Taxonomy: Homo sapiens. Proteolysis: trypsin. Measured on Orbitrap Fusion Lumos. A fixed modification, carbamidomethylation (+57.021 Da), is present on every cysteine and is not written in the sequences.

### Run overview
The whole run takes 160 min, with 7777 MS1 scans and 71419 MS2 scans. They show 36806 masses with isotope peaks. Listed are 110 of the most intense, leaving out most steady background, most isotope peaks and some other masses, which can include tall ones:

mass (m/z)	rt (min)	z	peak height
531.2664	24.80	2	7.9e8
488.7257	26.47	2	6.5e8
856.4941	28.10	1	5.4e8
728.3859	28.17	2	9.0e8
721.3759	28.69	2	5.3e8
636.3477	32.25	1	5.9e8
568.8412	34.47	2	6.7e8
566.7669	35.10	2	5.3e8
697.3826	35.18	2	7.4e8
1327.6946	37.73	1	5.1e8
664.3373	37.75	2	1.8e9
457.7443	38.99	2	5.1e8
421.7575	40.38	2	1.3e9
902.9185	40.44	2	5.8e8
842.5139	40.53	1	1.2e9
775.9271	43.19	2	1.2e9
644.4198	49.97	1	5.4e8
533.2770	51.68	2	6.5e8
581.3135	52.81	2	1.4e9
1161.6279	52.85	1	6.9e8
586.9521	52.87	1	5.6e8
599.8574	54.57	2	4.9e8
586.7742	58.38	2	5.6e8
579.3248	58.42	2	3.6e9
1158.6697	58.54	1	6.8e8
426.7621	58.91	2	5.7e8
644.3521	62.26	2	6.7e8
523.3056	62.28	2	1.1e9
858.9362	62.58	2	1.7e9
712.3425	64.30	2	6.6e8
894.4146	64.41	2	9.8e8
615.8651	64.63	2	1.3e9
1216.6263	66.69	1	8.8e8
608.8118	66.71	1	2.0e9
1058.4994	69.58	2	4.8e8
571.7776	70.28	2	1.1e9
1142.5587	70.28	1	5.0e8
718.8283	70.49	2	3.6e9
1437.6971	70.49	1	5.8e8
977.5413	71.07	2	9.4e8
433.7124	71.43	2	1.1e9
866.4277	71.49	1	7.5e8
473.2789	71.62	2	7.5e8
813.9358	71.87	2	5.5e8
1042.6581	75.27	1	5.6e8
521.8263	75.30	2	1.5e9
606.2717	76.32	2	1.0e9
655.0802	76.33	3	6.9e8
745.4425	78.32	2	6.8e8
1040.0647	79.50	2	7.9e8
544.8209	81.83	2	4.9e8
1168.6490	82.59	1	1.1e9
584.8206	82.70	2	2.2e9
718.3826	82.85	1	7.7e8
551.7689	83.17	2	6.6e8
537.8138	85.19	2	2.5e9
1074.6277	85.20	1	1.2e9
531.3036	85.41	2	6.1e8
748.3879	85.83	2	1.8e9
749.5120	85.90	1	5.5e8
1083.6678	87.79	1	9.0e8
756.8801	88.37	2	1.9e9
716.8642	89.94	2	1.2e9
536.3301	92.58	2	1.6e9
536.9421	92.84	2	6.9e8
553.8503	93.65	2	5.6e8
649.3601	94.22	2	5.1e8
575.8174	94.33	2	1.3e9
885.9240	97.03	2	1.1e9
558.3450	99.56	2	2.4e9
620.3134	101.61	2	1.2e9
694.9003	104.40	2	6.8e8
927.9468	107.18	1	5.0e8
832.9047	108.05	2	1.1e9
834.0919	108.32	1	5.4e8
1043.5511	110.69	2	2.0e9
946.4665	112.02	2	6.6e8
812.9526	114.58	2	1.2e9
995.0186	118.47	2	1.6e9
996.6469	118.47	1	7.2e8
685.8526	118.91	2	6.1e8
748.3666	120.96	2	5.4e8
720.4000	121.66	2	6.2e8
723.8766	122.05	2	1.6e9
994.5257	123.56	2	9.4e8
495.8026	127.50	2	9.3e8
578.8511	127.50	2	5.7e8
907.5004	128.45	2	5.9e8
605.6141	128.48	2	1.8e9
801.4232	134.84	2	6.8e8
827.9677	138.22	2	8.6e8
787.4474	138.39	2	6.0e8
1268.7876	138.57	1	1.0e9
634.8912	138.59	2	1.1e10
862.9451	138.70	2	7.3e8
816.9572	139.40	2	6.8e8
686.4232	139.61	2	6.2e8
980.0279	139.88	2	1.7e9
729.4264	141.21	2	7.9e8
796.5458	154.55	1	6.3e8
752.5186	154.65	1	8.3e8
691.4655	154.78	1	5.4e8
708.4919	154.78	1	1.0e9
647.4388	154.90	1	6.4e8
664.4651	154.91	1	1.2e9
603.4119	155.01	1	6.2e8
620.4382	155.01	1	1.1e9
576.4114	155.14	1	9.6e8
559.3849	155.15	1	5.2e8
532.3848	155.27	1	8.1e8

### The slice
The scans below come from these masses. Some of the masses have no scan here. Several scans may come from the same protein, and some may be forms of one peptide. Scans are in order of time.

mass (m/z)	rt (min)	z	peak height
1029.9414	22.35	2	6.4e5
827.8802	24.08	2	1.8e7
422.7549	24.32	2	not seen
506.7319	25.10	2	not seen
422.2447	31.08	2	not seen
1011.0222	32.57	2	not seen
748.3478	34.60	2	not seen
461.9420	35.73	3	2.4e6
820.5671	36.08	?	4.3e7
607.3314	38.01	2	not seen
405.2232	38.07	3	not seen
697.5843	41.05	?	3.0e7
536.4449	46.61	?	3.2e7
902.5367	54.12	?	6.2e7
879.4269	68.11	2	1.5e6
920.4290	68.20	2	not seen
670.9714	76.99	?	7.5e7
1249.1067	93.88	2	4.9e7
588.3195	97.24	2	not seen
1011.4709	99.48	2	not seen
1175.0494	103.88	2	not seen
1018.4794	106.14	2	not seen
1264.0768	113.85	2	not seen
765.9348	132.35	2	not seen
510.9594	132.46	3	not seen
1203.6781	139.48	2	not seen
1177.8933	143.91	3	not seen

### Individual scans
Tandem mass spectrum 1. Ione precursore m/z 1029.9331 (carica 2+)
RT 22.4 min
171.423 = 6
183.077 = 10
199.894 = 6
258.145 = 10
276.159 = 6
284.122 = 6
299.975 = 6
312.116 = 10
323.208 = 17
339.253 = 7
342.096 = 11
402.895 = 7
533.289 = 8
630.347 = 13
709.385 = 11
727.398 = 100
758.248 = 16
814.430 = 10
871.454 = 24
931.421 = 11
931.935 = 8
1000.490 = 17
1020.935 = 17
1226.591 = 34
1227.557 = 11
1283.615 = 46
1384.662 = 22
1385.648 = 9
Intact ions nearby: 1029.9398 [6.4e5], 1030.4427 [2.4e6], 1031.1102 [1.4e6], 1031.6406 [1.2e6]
Assignment: EAEDDDTGPEEGSPPKEEK
Estimated probability: 99%
Labelled peaks: y2+ = 276.159, y4+ = 533.289, y5+ = 630.347, y6+ = 727.398, y7+ = 814.430, y8+ = 871.454, y9+ = 1000.490, y11+ = 1226.591, y12+ = 1283.615, y13+ = 1384.662, y2-H2O+ = 258.145, y6-H2O+ = 709.385, b2-H2O+ = 183.077, b3-H2O+ = 312.116, b7-H2O+ = 758.248, precursor-H2O++ = 1020.935, internal-PPK = 323.208

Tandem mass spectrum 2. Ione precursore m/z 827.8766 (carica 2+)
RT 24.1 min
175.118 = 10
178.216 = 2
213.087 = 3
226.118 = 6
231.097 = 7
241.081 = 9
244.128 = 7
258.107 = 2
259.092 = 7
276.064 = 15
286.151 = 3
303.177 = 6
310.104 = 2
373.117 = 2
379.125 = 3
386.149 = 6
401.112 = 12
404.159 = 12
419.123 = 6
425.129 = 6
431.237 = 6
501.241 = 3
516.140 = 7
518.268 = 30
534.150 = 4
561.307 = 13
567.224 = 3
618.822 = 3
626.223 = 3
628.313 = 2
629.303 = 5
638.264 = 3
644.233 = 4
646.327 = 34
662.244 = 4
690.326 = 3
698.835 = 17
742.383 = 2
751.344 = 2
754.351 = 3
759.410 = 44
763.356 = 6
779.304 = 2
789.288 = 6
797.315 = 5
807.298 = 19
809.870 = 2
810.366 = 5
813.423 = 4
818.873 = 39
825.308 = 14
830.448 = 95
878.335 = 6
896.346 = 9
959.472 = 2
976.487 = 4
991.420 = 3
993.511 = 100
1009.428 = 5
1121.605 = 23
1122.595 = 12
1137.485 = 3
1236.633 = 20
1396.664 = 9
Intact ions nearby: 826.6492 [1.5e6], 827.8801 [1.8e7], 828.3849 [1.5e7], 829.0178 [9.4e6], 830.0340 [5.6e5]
Assignment: EECDKYALQSQQR
Estimated probability: 99%
Labelled peaks: y1+ = 175.118, y2+ = 303.177, y3+ = 431.237, y4+ = 518.268, y5+ = 646.327, y6+ = 759.410, y7+ = 830.448, y8+ = 993.511, y9+ = 1121.605, y9++ = 561.307, y10+ = 1236.633, y10++ = 618.822, y11+ = 1396.664, y11++ = 698.835, y12++ = 763.356, b2+ = 259.092, b3+ = 419.123, b4+ = 534.150, b5+ = 662.244, b6+ = 825.308, b7+ = 896.346, b8+ = 1009.428, b9+ = 1137.485, y2-NH3+ = 286.151, y4-NH3+ = 501.241, y5-H2O+ = 628.313, y5-NH3+ = 629.303, y6-NH3+ = 742.383, y7-NH3+ = 813.423, y8-NH3+ = 976.487, y11-NH3++ = 690.326, y12-H2O++ = 754.351, b2-H2O+ = 241.081, b3-H2O+ = 401.112, b4-H2O+ = 516.140, b5-H2O+ = 644.233, b6-H2O+ = 807.298, b7-H2O+ = 878.335, b8-H2O+ = 991.420, a2+ = 231.097, a6+ = 797.315, precursor-H2O++ = 818.873, internal-DK = 244.128, internal-CD = 276.064, internal-CDK = 404.159, internal-CDKY = 567.224

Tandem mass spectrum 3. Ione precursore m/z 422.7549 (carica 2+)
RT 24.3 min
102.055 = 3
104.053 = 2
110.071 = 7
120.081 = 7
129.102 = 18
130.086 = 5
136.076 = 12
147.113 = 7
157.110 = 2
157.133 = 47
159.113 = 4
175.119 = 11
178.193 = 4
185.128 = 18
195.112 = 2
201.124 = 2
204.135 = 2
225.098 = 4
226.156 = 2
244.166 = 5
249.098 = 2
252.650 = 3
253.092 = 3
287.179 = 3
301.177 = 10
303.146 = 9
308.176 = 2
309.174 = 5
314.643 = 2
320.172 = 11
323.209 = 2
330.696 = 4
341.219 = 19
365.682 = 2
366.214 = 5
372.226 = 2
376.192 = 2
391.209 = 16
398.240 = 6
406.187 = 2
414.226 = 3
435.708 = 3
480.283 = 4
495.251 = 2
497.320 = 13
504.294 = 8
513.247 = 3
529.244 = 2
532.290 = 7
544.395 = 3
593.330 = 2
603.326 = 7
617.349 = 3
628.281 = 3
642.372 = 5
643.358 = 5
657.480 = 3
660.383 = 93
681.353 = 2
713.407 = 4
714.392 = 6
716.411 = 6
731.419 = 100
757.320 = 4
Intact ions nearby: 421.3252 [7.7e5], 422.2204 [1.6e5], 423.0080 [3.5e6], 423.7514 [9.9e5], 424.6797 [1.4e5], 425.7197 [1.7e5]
Assignment: LAYRPPK
Estimated probability: 99%
Labelled peaks: y1+ = 147.113, y2+ = 244.166, y3+ = 341.219, y4+ = 497.320, y5+ = 660.383, y5++ = 330.696, y6+ = 731.419, y6++ = 366.214, b2+ = 185.128, b4+ = 504.294, b4++ = 252.650, b5++ = 301.177, y1-H2O+ = 129.102, y1-NH3+ = 130.086, y2-H2O+ = 226.156, y3-H2O+ = 323.209, y5-NH3+ = 643.358, y6-NH3+ = 714.392, a2+ = 157.133, internal-PP = 195.112, internal-YR = 320.172, internal-AYR = 391.209, Imm-Y = 136.076

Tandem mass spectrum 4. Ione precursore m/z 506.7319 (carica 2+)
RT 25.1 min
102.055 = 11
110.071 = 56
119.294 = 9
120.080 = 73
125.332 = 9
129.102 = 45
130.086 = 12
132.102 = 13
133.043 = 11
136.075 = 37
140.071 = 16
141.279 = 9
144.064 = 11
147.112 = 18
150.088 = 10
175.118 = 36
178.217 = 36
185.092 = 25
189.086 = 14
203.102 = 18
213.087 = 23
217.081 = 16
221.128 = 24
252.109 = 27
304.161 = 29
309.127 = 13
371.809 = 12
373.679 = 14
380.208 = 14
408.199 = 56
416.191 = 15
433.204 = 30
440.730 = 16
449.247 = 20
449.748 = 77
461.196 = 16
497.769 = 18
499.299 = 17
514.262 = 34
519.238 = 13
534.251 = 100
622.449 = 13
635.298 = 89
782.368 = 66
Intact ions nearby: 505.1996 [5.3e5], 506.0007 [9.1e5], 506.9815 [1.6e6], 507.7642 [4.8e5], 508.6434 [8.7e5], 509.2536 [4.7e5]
Assignment: ETFTTEER
Estimated probability: 99%
Labelled peaks: y1+ = 175.118, y2+ = 304.161, y3+ = 433.204, y4+ = 534.251, y5+ = 635.298, y6+ = 782.368, b2-H2O+ = 213.087, a1+ = 102.055, a2+ = 203.102, Imm-F = 120.080

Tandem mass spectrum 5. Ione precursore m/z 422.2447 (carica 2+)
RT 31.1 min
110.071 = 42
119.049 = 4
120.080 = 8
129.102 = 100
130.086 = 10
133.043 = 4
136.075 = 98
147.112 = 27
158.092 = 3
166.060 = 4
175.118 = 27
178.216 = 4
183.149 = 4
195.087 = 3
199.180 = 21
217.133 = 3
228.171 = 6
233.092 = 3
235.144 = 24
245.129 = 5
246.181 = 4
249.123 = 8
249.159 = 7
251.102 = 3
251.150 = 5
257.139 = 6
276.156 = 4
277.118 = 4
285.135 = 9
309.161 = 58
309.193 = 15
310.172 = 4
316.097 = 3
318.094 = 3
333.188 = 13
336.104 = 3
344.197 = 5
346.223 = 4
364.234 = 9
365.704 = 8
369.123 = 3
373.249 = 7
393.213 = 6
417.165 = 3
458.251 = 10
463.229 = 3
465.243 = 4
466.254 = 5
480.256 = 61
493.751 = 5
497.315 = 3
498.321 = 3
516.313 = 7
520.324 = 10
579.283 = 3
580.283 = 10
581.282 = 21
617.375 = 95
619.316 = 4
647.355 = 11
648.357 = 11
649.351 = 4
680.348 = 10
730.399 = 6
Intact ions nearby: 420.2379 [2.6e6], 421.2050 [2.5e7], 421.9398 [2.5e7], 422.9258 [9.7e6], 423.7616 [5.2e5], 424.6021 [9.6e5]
Assignment: IIHFGTR
Estimated probability: 85%
Labelled peaks: y1+ = 175.118, y3+ = 333.188, y4+ = 480.256, y5++ = 309.161, y6+ = 730.399, y6++ = 365.704, b3+ = 364.234, y1-NH3+ = 158.092, y4-NH3+ = 463.229, b3-H2O+ = 346.223, a2+ = 199.180, Imm-H = 110.071, Imm-F = 120.080

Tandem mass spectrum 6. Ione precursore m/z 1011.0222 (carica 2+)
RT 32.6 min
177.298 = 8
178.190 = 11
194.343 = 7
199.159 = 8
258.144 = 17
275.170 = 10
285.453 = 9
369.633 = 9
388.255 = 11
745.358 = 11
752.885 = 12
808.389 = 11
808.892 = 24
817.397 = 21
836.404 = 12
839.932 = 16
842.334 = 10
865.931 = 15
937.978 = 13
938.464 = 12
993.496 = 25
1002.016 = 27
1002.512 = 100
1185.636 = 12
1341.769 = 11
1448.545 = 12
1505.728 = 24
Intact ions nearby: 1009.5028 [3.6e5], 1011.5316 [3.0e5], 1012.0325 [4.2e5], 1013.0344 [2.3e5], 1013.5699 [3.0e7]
Assignment: QVDEHARPQTTLEQLQK
Estimated probability: 90%
Labelled peaks: y2+ = 275.170, y3+ = 388.255, y10+ = 1185.636, y11+ = 1341.769, y14++ = 839.932, b7+ = 836.404, b13+ = 1505.728, b14++ = 817.397, b16++ = 937.978, y2-NH3+ = 258.144, y16-NH3++ = 938.464, b14-H2O++ = 808.389, b14-NH3++ = 808.892, precursor-H2O++ = 1002.016, precursor-NH3++ = 1002.512

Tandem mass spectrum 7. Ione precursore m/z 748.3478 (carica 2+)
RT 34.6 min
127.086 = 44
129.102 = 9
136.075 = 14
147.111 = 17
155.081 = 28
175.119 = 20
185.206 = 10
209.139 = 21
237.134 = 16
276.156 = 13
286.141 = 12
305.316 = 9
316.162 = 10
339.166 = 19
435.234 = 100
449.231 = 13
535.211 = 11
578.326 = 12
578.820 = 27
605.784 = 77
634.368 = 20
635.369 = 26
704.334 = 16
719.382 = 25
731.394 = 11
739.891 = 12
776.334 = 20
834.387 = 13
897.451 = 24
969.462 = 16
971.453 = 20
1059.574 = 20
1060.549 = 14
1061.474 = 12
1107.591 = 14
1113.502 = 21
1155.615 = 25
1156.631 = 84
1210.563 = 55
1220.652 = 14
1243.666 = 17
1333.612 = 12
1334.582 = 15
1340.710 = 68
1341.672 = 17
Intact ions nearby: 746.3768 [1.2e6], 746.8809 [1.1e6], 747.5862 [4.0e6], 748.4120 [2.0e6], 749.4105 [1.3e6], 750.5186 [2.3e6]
Assignment: GEVPGSHQGPDPYR
Estimated probability: 85%
Labelled peaks: y1+ = 175.119, y3+ = 435.234, y6+ = 704.334, y8+ = 969.462, y10+ = 1113.502, y11+ = 1210.563, y11++ = 605.784, b3+ = 286.141, b11+ = 1061.474, Imm-Y = 136.075

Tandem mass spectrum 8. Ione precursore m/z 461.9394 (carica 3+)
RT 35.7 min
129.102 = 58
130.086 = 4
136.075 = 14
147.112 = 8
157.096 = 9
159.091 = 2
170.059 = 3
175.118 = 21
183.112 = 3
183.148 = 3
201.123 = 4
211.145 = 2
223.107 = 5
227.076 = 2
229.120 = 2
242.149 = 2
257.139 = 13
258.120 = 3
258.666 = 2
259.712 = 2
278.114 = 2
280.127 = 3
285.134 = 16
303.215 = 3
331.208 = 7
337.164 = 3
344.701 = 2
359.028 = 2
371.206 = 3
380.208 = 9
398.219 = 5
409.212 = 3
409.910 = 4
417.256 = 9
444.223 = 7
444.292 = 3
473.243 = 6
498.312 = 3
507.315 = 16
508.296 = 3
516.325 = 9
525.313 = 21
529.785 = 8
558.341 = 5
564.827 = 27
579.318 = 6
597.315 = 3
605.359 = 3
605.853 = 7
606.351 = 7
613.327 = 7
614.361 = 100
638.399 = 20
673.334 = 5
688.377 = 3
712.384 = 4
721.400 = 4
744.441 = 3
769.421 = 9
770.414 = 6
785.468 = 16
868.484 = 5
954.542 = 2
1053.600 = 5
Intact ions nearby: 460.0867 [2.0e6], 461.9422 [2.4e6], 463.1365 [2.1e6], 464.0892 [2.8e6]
Assignment: GVVDRLEVVNKR
Estimated probability: 99%
Labelled peaks: y1+ = 175.118, y2+ = 303.215, y3+ = 417.256, y4+ = 516.325, y4++ = 258.666, y6+ = 744.441, y8++ = 507.315, y9++ = 564.827, y10++ = 614.361, y10+++ = 409.910, b2+ = 157.096, b7+ = 769.421, b8+ = 868.484, b11++ = 605.359, y8-H2O++ = 498.312, y10-NH3++ = 605.853, a2+ = 129.102, internal-EV-CO = 201.123, internal-EV = 229.120, internal-VDR = 371.206, y10-NH3++ isotope = 606.351

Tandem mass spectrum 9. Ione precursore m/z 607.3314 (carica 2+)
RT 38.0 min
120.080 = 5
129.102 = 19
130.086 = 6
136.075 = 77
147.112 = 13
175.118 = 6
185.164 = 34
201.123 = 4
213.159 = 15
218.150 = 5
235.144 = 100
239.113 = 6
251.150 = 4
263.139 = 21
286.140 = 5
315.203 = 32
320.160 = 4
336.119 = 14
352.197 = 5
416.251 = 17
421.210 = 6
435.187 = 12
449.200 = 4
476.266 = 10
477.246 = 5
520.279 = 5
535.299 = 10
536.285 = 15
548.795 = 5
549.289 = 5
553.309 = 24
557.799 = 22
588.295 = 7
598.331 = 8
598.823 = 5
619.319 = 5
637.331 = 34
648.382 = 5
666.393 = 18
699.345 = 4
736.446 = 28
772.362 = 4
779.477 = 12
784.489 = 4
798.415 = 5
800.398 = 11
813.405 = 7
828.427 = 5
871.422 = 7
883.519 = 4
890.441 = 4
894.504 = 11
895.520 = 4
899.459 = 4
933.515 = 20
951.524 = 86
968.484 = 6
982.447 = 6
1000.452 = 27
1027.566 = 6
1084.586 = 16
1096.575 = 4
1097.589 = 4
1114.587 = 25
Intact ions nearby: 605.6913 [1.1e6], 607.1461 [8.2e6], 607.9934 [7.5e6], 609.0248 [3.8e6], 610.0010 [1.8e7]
Assignment: VYGDIIHTPAK
Estimated probability: 99%
Labelled peaks: y1+ = 147.112, y2+ = 218.150, y3+ = 315.203, y4+ = 416.251, y5+ = 553.309, y6+ = 666.393, y7+ = 779.477, y8+ = 894.504, y9+ = 951.524, y9++ = 476.266, y10+ = 1114.587, y10++ = 557.799, b2+ = 263.139, b3+ = 320.160, b4+ = 435.187, b7+ = 798.415, b8+ = 899.459, y1-H2O+ = 129.102, y1-NH3+ = 130.086, y2-NH3+ = 201.123, y5-H2O+ = 535.299, y5-NH3+ = 536.285, y6-H2O+ = 648.382, y9-H2O+ = 933.515, y10-H2O+ = 1096.575, y10-H2O++ = 548.795, y10-NH3++ = 549.289, a2+ = 235.144, precursor-H2O++ = 598.331, precursor-NH3++ = 598.823, internal-HT = 239.113, internal-IH = 251.150, internal-GDI = 286.140, internal-YGD = 336.119, internal-IHT = 352.197, internal-YGDI = 449.200, Imm-Y = 136.075

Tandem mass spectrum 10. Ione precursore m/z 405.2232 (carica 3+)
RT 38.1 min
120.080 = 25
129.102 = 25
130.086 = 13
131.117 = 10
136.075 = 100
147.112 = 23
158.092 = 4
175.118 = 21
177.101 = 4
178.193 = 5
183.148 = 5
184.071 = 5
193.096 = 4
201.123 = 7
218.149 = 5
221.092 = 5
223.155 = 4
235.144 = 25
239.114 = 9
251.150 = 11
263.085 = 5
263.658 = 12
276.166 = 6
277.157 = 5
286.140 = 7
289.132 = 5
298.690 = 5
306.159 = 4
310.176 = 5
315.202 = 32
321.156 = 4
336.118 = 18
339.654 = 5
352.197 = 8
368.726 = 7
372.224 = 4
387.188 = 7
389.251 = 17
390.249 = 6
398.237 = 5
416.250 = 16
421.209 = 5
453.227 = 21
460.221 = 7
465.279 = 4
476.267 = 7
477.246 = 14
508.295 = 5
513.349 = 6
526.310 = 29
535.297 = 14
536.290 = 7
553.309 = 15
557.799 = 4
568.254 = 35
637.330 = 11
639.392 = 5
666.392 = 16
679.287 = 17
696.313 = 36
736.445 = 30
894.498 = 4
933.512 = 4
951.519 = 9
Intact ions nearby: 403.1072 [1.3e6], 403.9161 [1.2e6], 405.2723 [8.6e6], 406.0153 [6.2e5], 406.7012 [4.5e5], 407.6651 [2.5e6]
Same neutral mass as scan 9, in a different charge state and at about the same time. Shared peaks include that scan's y3+, y4+, y5+, y6+, y8+, y9+, y9++ and y10++.
Assignment: VYGDIIHTPAK
Estimated probability: 99%
Labelled peaks: y1+ = 147.112, y2+ = 218.149, y3+ = 315.202, y4+ = 416.250, y5+ = 553.309, y5++ = 277.157, y6+ = 666.392, y8+ = 894.498, y9+ = 951.519, y9++ = 476.267, y10++ = 557.799, y1-H2O+ = 129.102, y1-NH3+ = 130.086, y2-NH3+ = 201.123, y4-H2O+ = 398.237, y5-H2O+ = 535.297, y9-H2O+ = 933.512, a2+ = 235.144, internal-GDI = 286.140, internal-YGD = 336.118, internal-IHT = 352.197, internal-IIHT = 465.279, Imm-Y = 136.075
Probably co-isolated: KGSGFPIHLTR/3 at m/z 404.90, with y1+ = 175.118, y2+ = 276.166, y3+ = 389.251, b5+ = 477.246, y4+ = 526.310, y5+ = 639.392, y6+ = 736.445

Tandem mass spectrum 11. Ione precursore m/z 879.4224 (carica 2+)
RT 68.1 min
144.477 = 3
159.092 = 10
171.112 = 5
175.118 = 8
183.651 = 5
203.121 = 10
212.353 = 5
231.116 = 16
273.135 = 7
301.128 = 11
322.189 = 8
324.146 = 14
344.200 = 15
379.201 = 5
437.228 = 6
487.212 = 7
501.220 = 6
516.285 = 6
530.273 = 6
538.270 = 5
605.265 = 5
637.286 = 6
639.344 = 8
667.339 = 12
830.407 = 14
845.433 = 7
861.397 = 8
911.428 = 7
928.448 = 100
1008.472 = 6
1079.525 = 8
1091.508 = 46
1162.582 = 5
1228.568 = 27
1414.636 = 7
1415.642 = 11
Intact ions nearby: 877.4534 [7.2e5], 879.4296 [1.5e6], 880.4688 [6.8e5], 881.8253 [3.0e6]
Assignment: MVIWHYPGEEVNAGR
Estimated probability: 99%
Labelled peaks: y1+ = 175.118, y5+ = 516.285, y9+ = 928.448, y10+ = 1091.508, y11+ = 1228.568, y12+ = 1414.636, b2+ = 231.116, b3+ = 344.200, b4+ = 530.273, b5+ = 667.339, b6+ = 830.407, y9-NH3+ = 911.428, a2+ = 203.121, a5+ = 639.344, internal-HY-CO = 273.135, internal-HY = 301.128, internal-WH = 324.146, internal-IWH = 437.228, internal-WHY = 487.212, Imm-W = 159.092, y12+ isotope = 1415.642

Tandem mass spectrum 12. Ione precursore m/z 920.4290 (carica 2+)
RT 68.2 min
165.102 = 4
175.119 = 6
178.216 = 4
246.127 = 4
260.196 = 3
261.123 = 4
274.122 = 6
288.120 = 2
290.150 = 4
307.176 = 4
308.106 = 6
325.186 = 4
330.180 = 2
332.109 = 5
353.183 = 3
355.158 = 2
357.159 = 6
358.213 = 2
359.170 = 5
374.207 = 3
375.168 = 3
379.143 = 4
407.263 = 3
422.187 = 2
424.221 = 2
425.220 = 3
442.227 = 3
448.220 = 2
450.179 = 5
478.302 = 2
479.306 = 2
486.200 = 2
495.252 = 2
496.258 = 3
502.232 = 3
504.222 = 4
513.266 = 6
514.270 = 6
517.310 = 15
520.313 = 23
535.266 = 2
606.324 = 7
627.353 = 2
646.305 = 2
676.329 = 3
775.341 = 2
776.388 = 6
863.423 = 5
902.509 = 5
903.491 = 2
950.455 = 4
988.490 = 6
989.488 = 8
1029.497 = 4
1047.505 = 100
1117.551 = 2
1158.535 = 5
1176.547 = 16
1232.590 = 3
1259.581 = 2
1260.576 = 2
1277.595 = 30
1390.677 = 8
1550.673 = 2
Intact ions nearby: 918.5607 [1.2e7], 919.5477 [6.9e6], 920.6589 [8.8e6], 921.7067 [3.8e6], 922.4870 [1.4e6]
Assignment: AAFCLTEPSSGSDAASIR
Estimated probability: 99%
Labelled peaks: y1+ = 175.119, y5+ = 517.310, y8+ = 776.388, y9+ = 863.423, y10+ = 950.455, y11+ = 1047.505, y12+ = 1176.547, y13+ = 1277.595, y14+ = 1390.677, b3+ = 290.150, b4+ = 450.179, y11-H2O+ = 1029.497, y12-H2O+ = 1158.535, y13-H2O+ = 1259.581, y13-NH3+ = 1260.576, b6-H2O+ = 646.305, b7-H2O+ = 775.341, a4+ = 422.187, internal-CL-CO = 246.127, internal-CL = 274.122, internal-FC = 308.106, internal-CLT-H2O = 357.159, internal-CLT = 375.168, internal-AFC = 379.143

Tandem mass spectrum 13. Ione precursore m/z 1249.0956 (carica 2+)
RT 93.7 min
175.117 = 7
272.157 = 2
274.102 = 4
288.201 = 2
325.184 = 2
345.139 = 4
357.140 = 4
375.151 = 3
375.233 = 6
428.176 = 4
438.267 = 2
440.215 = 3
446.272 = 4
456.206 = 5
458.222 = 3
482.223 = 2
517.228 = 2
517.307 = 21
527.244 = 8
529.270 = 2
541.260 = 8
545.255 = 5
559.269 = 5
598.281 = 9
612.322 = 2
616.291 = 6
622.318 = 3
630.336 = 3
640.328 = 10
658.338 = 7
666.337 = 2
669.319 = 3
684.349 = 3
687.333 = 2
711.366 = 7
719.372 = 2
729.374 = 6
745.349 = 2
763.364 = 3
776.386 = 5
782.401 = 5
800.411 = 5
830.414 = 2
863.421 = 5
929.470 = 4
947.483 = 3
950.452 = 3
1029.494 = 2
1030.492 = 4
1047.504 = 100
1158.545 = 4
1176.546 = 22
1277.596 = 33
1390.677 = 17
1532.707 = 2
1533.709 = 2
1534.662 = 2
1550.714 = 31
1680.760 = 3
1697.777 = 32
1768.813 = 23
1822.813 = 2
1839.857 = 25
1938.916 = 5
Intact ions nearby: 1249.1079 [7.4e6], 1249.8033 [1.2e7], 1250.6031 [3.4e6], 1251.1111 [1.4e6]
Against scan 12, this peptide measures about 657.33 Da heavier. Shared peaks include scan 12's y5+, y8+, y9+, y10+, y11+, y12+, y13+ and y14+. Shifted by that mass: scan 12's b3+ to 947.483 (b10+ here).
Assignment: LASGETVAAFCLTEPSSGSDAASIR
Estimated probability: 99%
Labelled peaks: y1+ = 175.117, y2+ = 288.201, y3+ = 375.233, y4+ = 446.272, y5+ = 517.307, y7+ = 719.372, y8+ = 776.386, y9+ = 863.421, y10+ = 950.452, y11+ = 1047.504, y12+ = 1176.546, y13+ = 1277.596, y14+ = 1390.677, y15+ = 1550.714, y16+ = 1697.777, y17+ = 1768.813, y18+ = 1839.857, y19+ = 1938.916, b3+ = 272.157, b5+ = 458.222, b6+ = 559.269, b7+ = 658.338, b8+ = 729.374, b9+ = 800.411, b10+ = 947.483, y11-H2O+ = 1029.494, y12-H2O+ = 1158.545, y14-NH3++ = 687.333, y15-H2O+ = 1532.707, y16-NH3+ = 1680.760, y18-NH3+ = 1822.813, b5-H2O+ = 440.215, b6-H2O+ = 541.260, b7-H2O+ = 640.328, b8-H2O+ = 711.366, b9-H2O+ = 782.401, b10-H2O+ = 929.470, internal-SGE = 274.102, internal-ASGE = 345.139, internal-SGET = 375.151, y15-H2O+ isotope = 1533.709

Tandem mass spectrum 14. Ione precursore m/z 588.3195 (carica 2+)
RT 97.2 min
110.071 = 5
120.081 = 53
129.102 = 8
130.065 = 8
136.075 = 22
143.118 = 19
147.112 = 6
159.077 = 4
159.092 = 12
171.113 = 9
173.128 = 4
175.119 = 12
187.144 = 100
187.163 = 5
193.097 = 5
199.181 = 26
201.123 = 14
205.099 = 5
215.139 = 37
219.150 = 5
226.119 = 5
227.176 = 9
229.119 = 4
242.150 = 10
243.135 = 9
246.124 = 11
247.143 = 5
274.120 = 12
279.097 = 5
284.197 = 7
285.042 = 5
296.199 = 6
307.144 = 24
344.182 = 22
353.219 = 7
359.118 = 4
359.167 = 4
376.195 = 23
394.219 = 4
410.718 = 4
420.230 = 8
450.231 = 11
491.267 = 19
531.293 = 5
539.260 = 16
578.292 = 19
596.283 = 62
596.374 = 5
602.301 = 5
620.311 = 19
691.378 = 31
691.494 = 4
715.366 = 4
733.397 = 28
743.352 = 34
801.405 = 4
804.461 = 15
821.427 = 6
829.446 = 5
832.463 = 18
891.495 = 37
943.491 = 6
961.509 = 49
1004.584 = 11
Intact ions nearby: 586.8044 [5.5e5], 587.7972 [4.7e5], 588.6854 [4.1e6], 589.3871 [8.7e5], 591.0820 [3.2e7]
Assignment: TLEVLEALCK
Estimated probability: 99%
Labelled peaks: y1+ = 147.112, y2+ = 307.144, y3+ = 420.230, y4+ = 491.267, y5+ = 620.311, y6+ = 733.397, y7+ = 832.463, y8+ = 961.509, b2+ = 215.139, b3+ = 344.182, y1-H2O+ = 129.102, y5-H2O+ = 602.301, y8-H2O+ = 943.491, a2+ = 187.144
Probably co-isolated: LISWYDNEFGYSNR/3 at m/z 588.60, with y1+ = 175.119, b2+ = 227.176, y3+ = 376.195, y4+ = 539.260, y5+ = 596.283, y6+ = 743.352

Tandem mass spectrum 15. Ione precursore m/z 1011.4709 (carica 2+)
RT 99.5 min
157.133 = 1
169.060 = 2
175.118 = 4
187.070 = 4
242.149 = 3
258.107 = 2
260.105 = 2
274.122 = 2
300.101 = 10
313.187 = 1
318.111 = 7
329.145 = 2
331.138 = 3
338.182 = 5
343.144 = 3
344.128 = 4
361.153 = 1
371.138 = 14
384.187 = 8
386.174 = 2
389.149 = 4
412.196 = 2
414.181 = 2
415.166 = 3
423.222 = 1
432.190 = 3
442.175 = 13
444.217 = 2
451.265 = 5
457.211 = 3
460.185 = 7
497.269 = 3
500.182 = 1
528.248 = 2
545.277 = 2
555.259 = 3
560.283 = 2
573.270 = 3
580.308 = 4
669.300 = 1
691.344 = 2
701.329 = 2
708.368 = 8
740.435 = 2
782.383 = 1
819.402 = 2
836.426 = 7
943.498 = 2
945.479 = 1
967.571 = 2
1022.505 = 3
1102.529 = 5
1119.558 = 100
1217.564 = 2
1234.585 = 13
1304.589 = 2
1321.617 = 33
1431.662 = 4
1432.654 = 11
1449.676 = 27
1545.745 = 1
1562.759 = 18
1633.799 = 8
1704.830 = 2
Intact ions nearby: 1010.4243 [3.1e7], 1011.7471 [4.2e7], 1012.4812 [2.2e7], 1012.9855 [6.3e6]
Assignment: EGMAALQSDPWQQELYR
Estimated probability: 99%
Labelled peaks: y1+ = 175.118, y2+ = 338.182, y3+ = 451.265, y4+ = 580.308, y5+ = 708.368, y6+ = 836.426, y7+ = 1022.505, y8+ = 1119.558, y8++ = 560.283, y9+ = 1234.585, y10+ = 1321.617, y11+ = 1449.676, y12+ = 1562.759, y13+ = 1633.799, y14+ = 1704.830, b2+ = 187.070, b3+ = 318.111, b4+ = 389.149, b5+ = 460.185, b6+ = 573.270, b7+ = 701.329, y5-NH3+ = 691.344, y6-NH3+ = 819.402, y8-NH3+ = 1102.529, y9-NH3+ = 1217.564, y10-NH3+ = 1304.589, y11-H2O+ = 1431.662, y11-NH3+ = 1432.654, y12-NH3+ = 1545.745, b2-H2O+ = 169.060, b3-H2O+ = 300.101, b4-H2O+ = 371.138, b5-H2O+ = 442.175, b6-H2O+ = 555.259, a4+ = 361.153, a5+ = 432.190, a6+ = 545.277, internal-LQ = 242.149, internal-QE = 258.107, internal-GMA = 260.105, internal-MAA = 274.122, internal-ALQ = 313.187, internal-PWQ = 412.196, internal-PWQQE = 669.300, internal-PWQQEL = 782.383

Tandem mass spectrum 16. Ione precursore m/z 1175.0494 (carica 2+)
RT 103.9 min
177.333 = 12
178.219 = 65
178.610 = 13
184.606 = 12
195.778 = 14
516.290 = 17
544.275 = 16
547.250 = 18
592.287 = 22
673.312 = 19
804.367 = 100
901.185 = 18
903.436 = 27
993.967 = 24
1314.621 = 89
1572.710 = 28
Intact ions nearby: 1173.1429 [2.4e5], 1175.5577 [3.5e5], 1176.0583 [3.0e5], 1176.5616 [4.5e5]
Assignment: AFGSPFGLEEPQWVPDKECR
Estimated probability: 90%
Labelled peaks: y4+ = 592.287, y6+ = 804.367, y7+ = 903.436, y10+ = 1314.621, y12+ = 1572.710, y16++ = 993.967, internal-PFGLE = 544.275

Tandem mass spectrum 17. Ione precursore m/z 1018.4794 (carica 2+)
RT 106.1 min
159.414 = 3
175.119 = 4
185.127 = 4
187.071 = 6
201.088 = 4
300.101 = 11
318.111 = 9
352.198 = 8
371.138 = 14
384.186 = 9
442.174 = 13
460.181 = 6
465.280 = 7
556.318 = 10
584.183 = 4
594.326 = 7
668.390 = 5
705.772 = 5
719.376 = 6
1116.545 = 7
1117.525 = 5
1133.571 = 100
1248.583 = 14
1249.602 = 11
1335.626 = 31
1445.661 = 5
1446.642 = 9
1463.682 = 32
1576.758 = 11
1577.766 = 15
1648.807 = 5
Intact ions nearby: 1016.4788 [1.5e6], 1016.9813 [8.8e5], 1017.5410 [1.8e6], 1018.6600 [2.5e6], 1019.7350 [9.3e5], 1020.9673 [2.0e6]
Relative to scan 15, the neutral mass is about 14.02 Da heavier. The peaks in common include that scan's b2+, b3+ and b5+. Shifted by that mass: scan 15's y2+ to 352.198, y3+ to 465.280, y4+ to 594.326, y8+ to 1133.571, y9+ to 1248.583.
Assignment: EGMAALQSDPWQQELYR[Methyl]
Estimated probability: 60%
Lower-ranked matches: EGMAALQSDPWQQE[Methyl]LYR (confidence 15%)
Labelled peaks (best match): y2+ = 352.198, y3+ = 465.280, y4+ = 594.326, y8+ = 1133.571, y9+ = 1248.583, y10+ = 1335.626, y11+ = 1463.682, y12+ = 1576.758, b2+ = 187.071, b3+ = 318.111, b5+ = 460.181, y8-NH3+ = 1116.545, y11-H2O+ = 1445.661, y11-NH3+ = 1446.642, b3-H2O+ = 300.101, b4-H2O+ = 371.138, b5-H2O+ = 442.174, internal-AL = 185.127, y12+ isotope = 1577.766

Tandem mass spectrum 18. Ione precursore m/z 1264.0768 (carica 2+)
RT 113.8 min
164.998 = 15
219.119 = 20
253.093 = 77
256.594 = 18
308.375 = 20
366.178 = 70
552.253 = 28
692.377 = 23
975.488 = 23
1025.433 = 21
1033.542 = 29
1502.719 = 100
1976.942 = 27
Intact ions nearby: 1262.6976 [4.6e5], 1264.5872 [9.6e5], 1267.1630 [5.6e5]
Assignment: DHIWSQEEPQNMGPWSFVSPR
Estimated probability: 90%
Labelled peaks: y6+ = 692.377, y13+ = 1502.719, b2+ = 253.093, b3+ = 366.178, b4+ = 552.253, b8+ = 1025.433

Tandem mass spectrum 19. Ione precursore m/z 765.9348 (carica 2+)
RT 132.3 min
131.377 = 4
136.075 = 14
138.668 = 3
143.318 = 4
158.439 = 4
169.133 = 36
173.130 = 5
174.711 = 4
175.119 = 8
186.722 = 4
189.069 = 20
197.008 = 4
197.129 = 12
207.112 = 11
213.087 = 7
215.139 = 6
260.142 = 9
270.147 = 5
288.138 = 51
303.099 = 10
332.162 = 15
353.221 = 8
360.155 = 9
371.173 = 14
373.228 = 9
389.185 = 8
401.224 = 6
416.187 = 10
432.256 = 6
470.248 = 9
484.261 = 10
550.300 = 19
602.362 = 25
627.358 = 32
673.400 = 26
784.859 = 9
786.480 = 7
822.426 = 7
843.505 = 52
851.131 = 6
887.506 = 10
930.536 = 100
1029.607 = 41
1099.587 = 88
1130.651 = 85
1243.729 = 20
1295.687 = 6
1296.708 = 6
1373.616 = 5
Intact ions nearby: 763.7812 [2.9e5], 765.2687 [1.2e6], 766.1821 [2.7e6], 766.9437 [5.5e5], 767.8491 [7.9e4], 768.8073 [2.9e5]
Assignment: MGVITVSGLAGLVSAR
Estimated probability: 99%
Labelled peaks: y1+ = 175.119, y4+ = 432.256, y6+ = 602.362, y7+ = 673.400, y8+ = 786.480, y9+ = 843.505, y10+ = 930.536, y11+ = 1029.607, y12+ = 1130.651, y13+ = 1243.729, b2+ = 189.069, b3+ = 288.138, b4+ = 401.224, b5-H2O+ = 484.261, a3+ = 260.142, a4+ = 373.228, internal-IT-H2O = 197.129, internal-IT = 215.139
Probably co-isolated: SFPVPDFLPNQLR/2 at m/z 765.41, with b3+ = 332.162, y5+ = 627.358, y7+ = 887.506, y9+ = 1099.587

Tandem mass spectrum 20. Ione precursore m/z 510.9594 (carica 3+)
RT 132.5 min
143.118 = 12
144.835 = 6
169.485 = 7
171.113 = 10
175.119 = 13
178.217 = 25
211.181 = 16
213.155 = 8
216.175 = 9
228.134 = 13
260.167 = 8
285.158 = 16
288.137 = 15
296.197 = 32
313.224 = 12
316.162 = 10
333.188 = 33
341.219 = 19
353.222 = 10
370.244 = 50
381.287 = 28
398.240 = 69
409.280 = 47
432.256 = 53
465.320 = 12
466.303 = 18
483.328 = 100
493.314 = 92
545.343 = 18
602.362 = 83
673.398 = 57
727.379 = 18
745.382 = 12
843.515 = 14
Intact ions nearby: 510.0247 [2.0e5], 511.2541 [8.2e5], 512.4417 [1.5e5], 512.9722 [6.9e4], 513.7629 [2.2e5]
Same neutral mass as scan 19, at another charge and at about the same time. Recurring here: scan 19's b3+, y1+, y4+, y6+ and y7+.
Assignment: MGVITVSGLAGLVSAR
Estimated probability: 99%
Labelled peaks: y1+ = 175.119, y3+ = 333.188, y4+ = 432.256, y5+ = 545.343, y6+ = 602.362, y7+ = 673.398, b3+ = 288.137, b8+ = 745.382, y3-NH3+ = 316.162, b8-H2O+ = 727.379, internal-AGLV = 341.219

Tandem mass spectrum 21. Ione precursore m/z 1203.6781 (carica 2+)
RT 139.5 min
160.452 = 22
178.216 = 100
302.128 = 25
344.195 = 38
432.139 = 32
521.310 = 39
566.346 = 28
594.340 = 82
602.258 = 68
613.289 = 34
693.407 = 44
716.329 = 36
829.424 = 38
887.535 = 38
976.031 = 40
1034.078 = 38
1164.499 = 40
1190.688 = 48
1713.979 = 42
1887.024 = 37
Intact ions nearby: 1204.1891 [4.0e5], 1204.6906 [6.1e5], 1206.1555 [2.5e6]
Assignment: VPFIHVGNQVVSELGPIVQFVK
Estimated probability: 90%
Labelled peaks: y4+ = 521.310, y8+ = 887.535, y16+ = 1713.979, b3+ = 344.195, b5+ = 594.340, b6+ = 693.407, b11+ = 1190.688, a5+ = 566.346

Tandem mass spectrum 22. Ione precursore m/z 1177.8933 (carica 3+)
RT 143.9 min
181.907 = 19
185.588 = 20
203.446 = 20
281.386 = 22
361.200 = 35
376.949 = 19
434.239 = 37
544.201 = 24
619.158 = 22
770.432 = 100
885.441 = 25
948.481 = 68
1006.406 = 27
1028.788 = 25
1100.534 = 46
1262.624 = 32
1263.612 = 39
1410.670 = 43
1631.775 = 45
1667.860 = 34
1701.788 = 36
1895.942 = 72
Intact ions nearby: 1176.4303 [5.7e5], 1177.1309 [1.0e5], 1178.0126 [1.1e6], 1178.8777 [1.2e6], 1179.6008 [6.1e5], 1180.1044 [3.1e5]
Assignment: FDTEEEAIAIANAADVGLAGYFYSQDPAQIWR
Estimated probability: 60%
Labelled peaks: y2+ = 361.200, y6+ = 770.432, y7+ = 885.441, y9+ = 1100.534, y10+ = 1263.612, y11+ = 1410.670, y14+ = 1701.788

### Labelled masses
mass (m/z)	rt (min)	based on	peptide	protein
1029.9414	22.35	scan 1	EAEDDDTGPEEGSPPKEEK	TGOLN2
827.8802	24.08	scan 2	EECDKYALQSQQR	ACAA2
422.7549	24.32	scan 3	LAYRPPK	CYC1
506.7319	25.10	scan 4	ETFTTEER	DHTKD1
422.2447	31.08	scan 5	IIHFGTR	C5
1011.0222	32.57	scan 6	QVDEHARPQTTLEQLQK	ACAA2
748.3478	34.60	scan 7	GEVPGSHQGPDPYR	TMEM205
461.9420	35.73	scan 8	GVVDRLEVVNKR	AFG3L2
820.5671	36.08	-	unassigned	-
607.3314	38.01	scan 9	VYGDIIHTPAK	ALDH5A1
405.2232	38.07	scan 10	VYGDIIHTPAK	ALDH5A1
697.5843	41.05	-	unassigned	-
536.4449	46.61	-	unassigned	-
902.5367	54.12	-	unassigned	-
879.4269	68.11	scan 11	MVIWHYPGEEVNAGR	FLVCR2
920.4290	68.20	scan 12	AAFCLTEPSSGSDAASIR	ACADVL
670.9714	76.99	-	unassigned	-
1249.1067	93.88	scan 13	LASGETVAAFCLTEPSSGSDAASIR	ACADVL
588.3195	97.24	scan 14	TLEVLEALCK	BORCS6
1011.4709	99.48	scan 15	EGMAALQSDPWQQELYR	ACADVL
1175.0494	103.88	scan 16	AFGSPFGLEEPQWVPDKECR	ZFYVE21
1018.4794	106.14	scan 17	EGMAALQSDPWQQELYR[Methyl] (uncertain)	ACADVL, if the peptide is right
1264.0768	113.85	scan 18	DHIWSQEEPQNMGPWSFVSPR	DHTKD1
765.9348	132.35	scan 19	MGVITVSGLAGLVSAR	APOOL
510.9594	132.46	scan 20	MGVITVSGLAGLVSAR	APOOL
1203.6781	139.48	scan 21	VPFIHVGNQVVSELGPIVQFVK	MTX2
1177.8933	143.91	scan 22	FDTEEEAIAIANAADVGLAGYFYSQDPAQIWR (uncertain)	ALDH5A1, if the peptide is right

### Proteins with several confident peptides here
- Scans 2 and 6: 2 peptides of 3-ketoacyl-CoA thiolase, mitochondrial (ACAA2, P42765). These scans cover residues 177-189 and 218-234 of its 397 residues.
- Scans 4 and 18: 2 peptides of 2-oxoadipate dehydrogenase complex component E1 (DHTKD1, Q96HY7). These scans cover residues 156-163 and 858-878 of its 919 residues.
- Scans 12, 13 and 15: 3 peptides of Very long-chain specific acyl-CoA dehydrogenase, mitochondrial (ACADVL, P49748). These scans cover residues 205-229 and 616-632 of its 655 residues. Scan 17 may belong here too.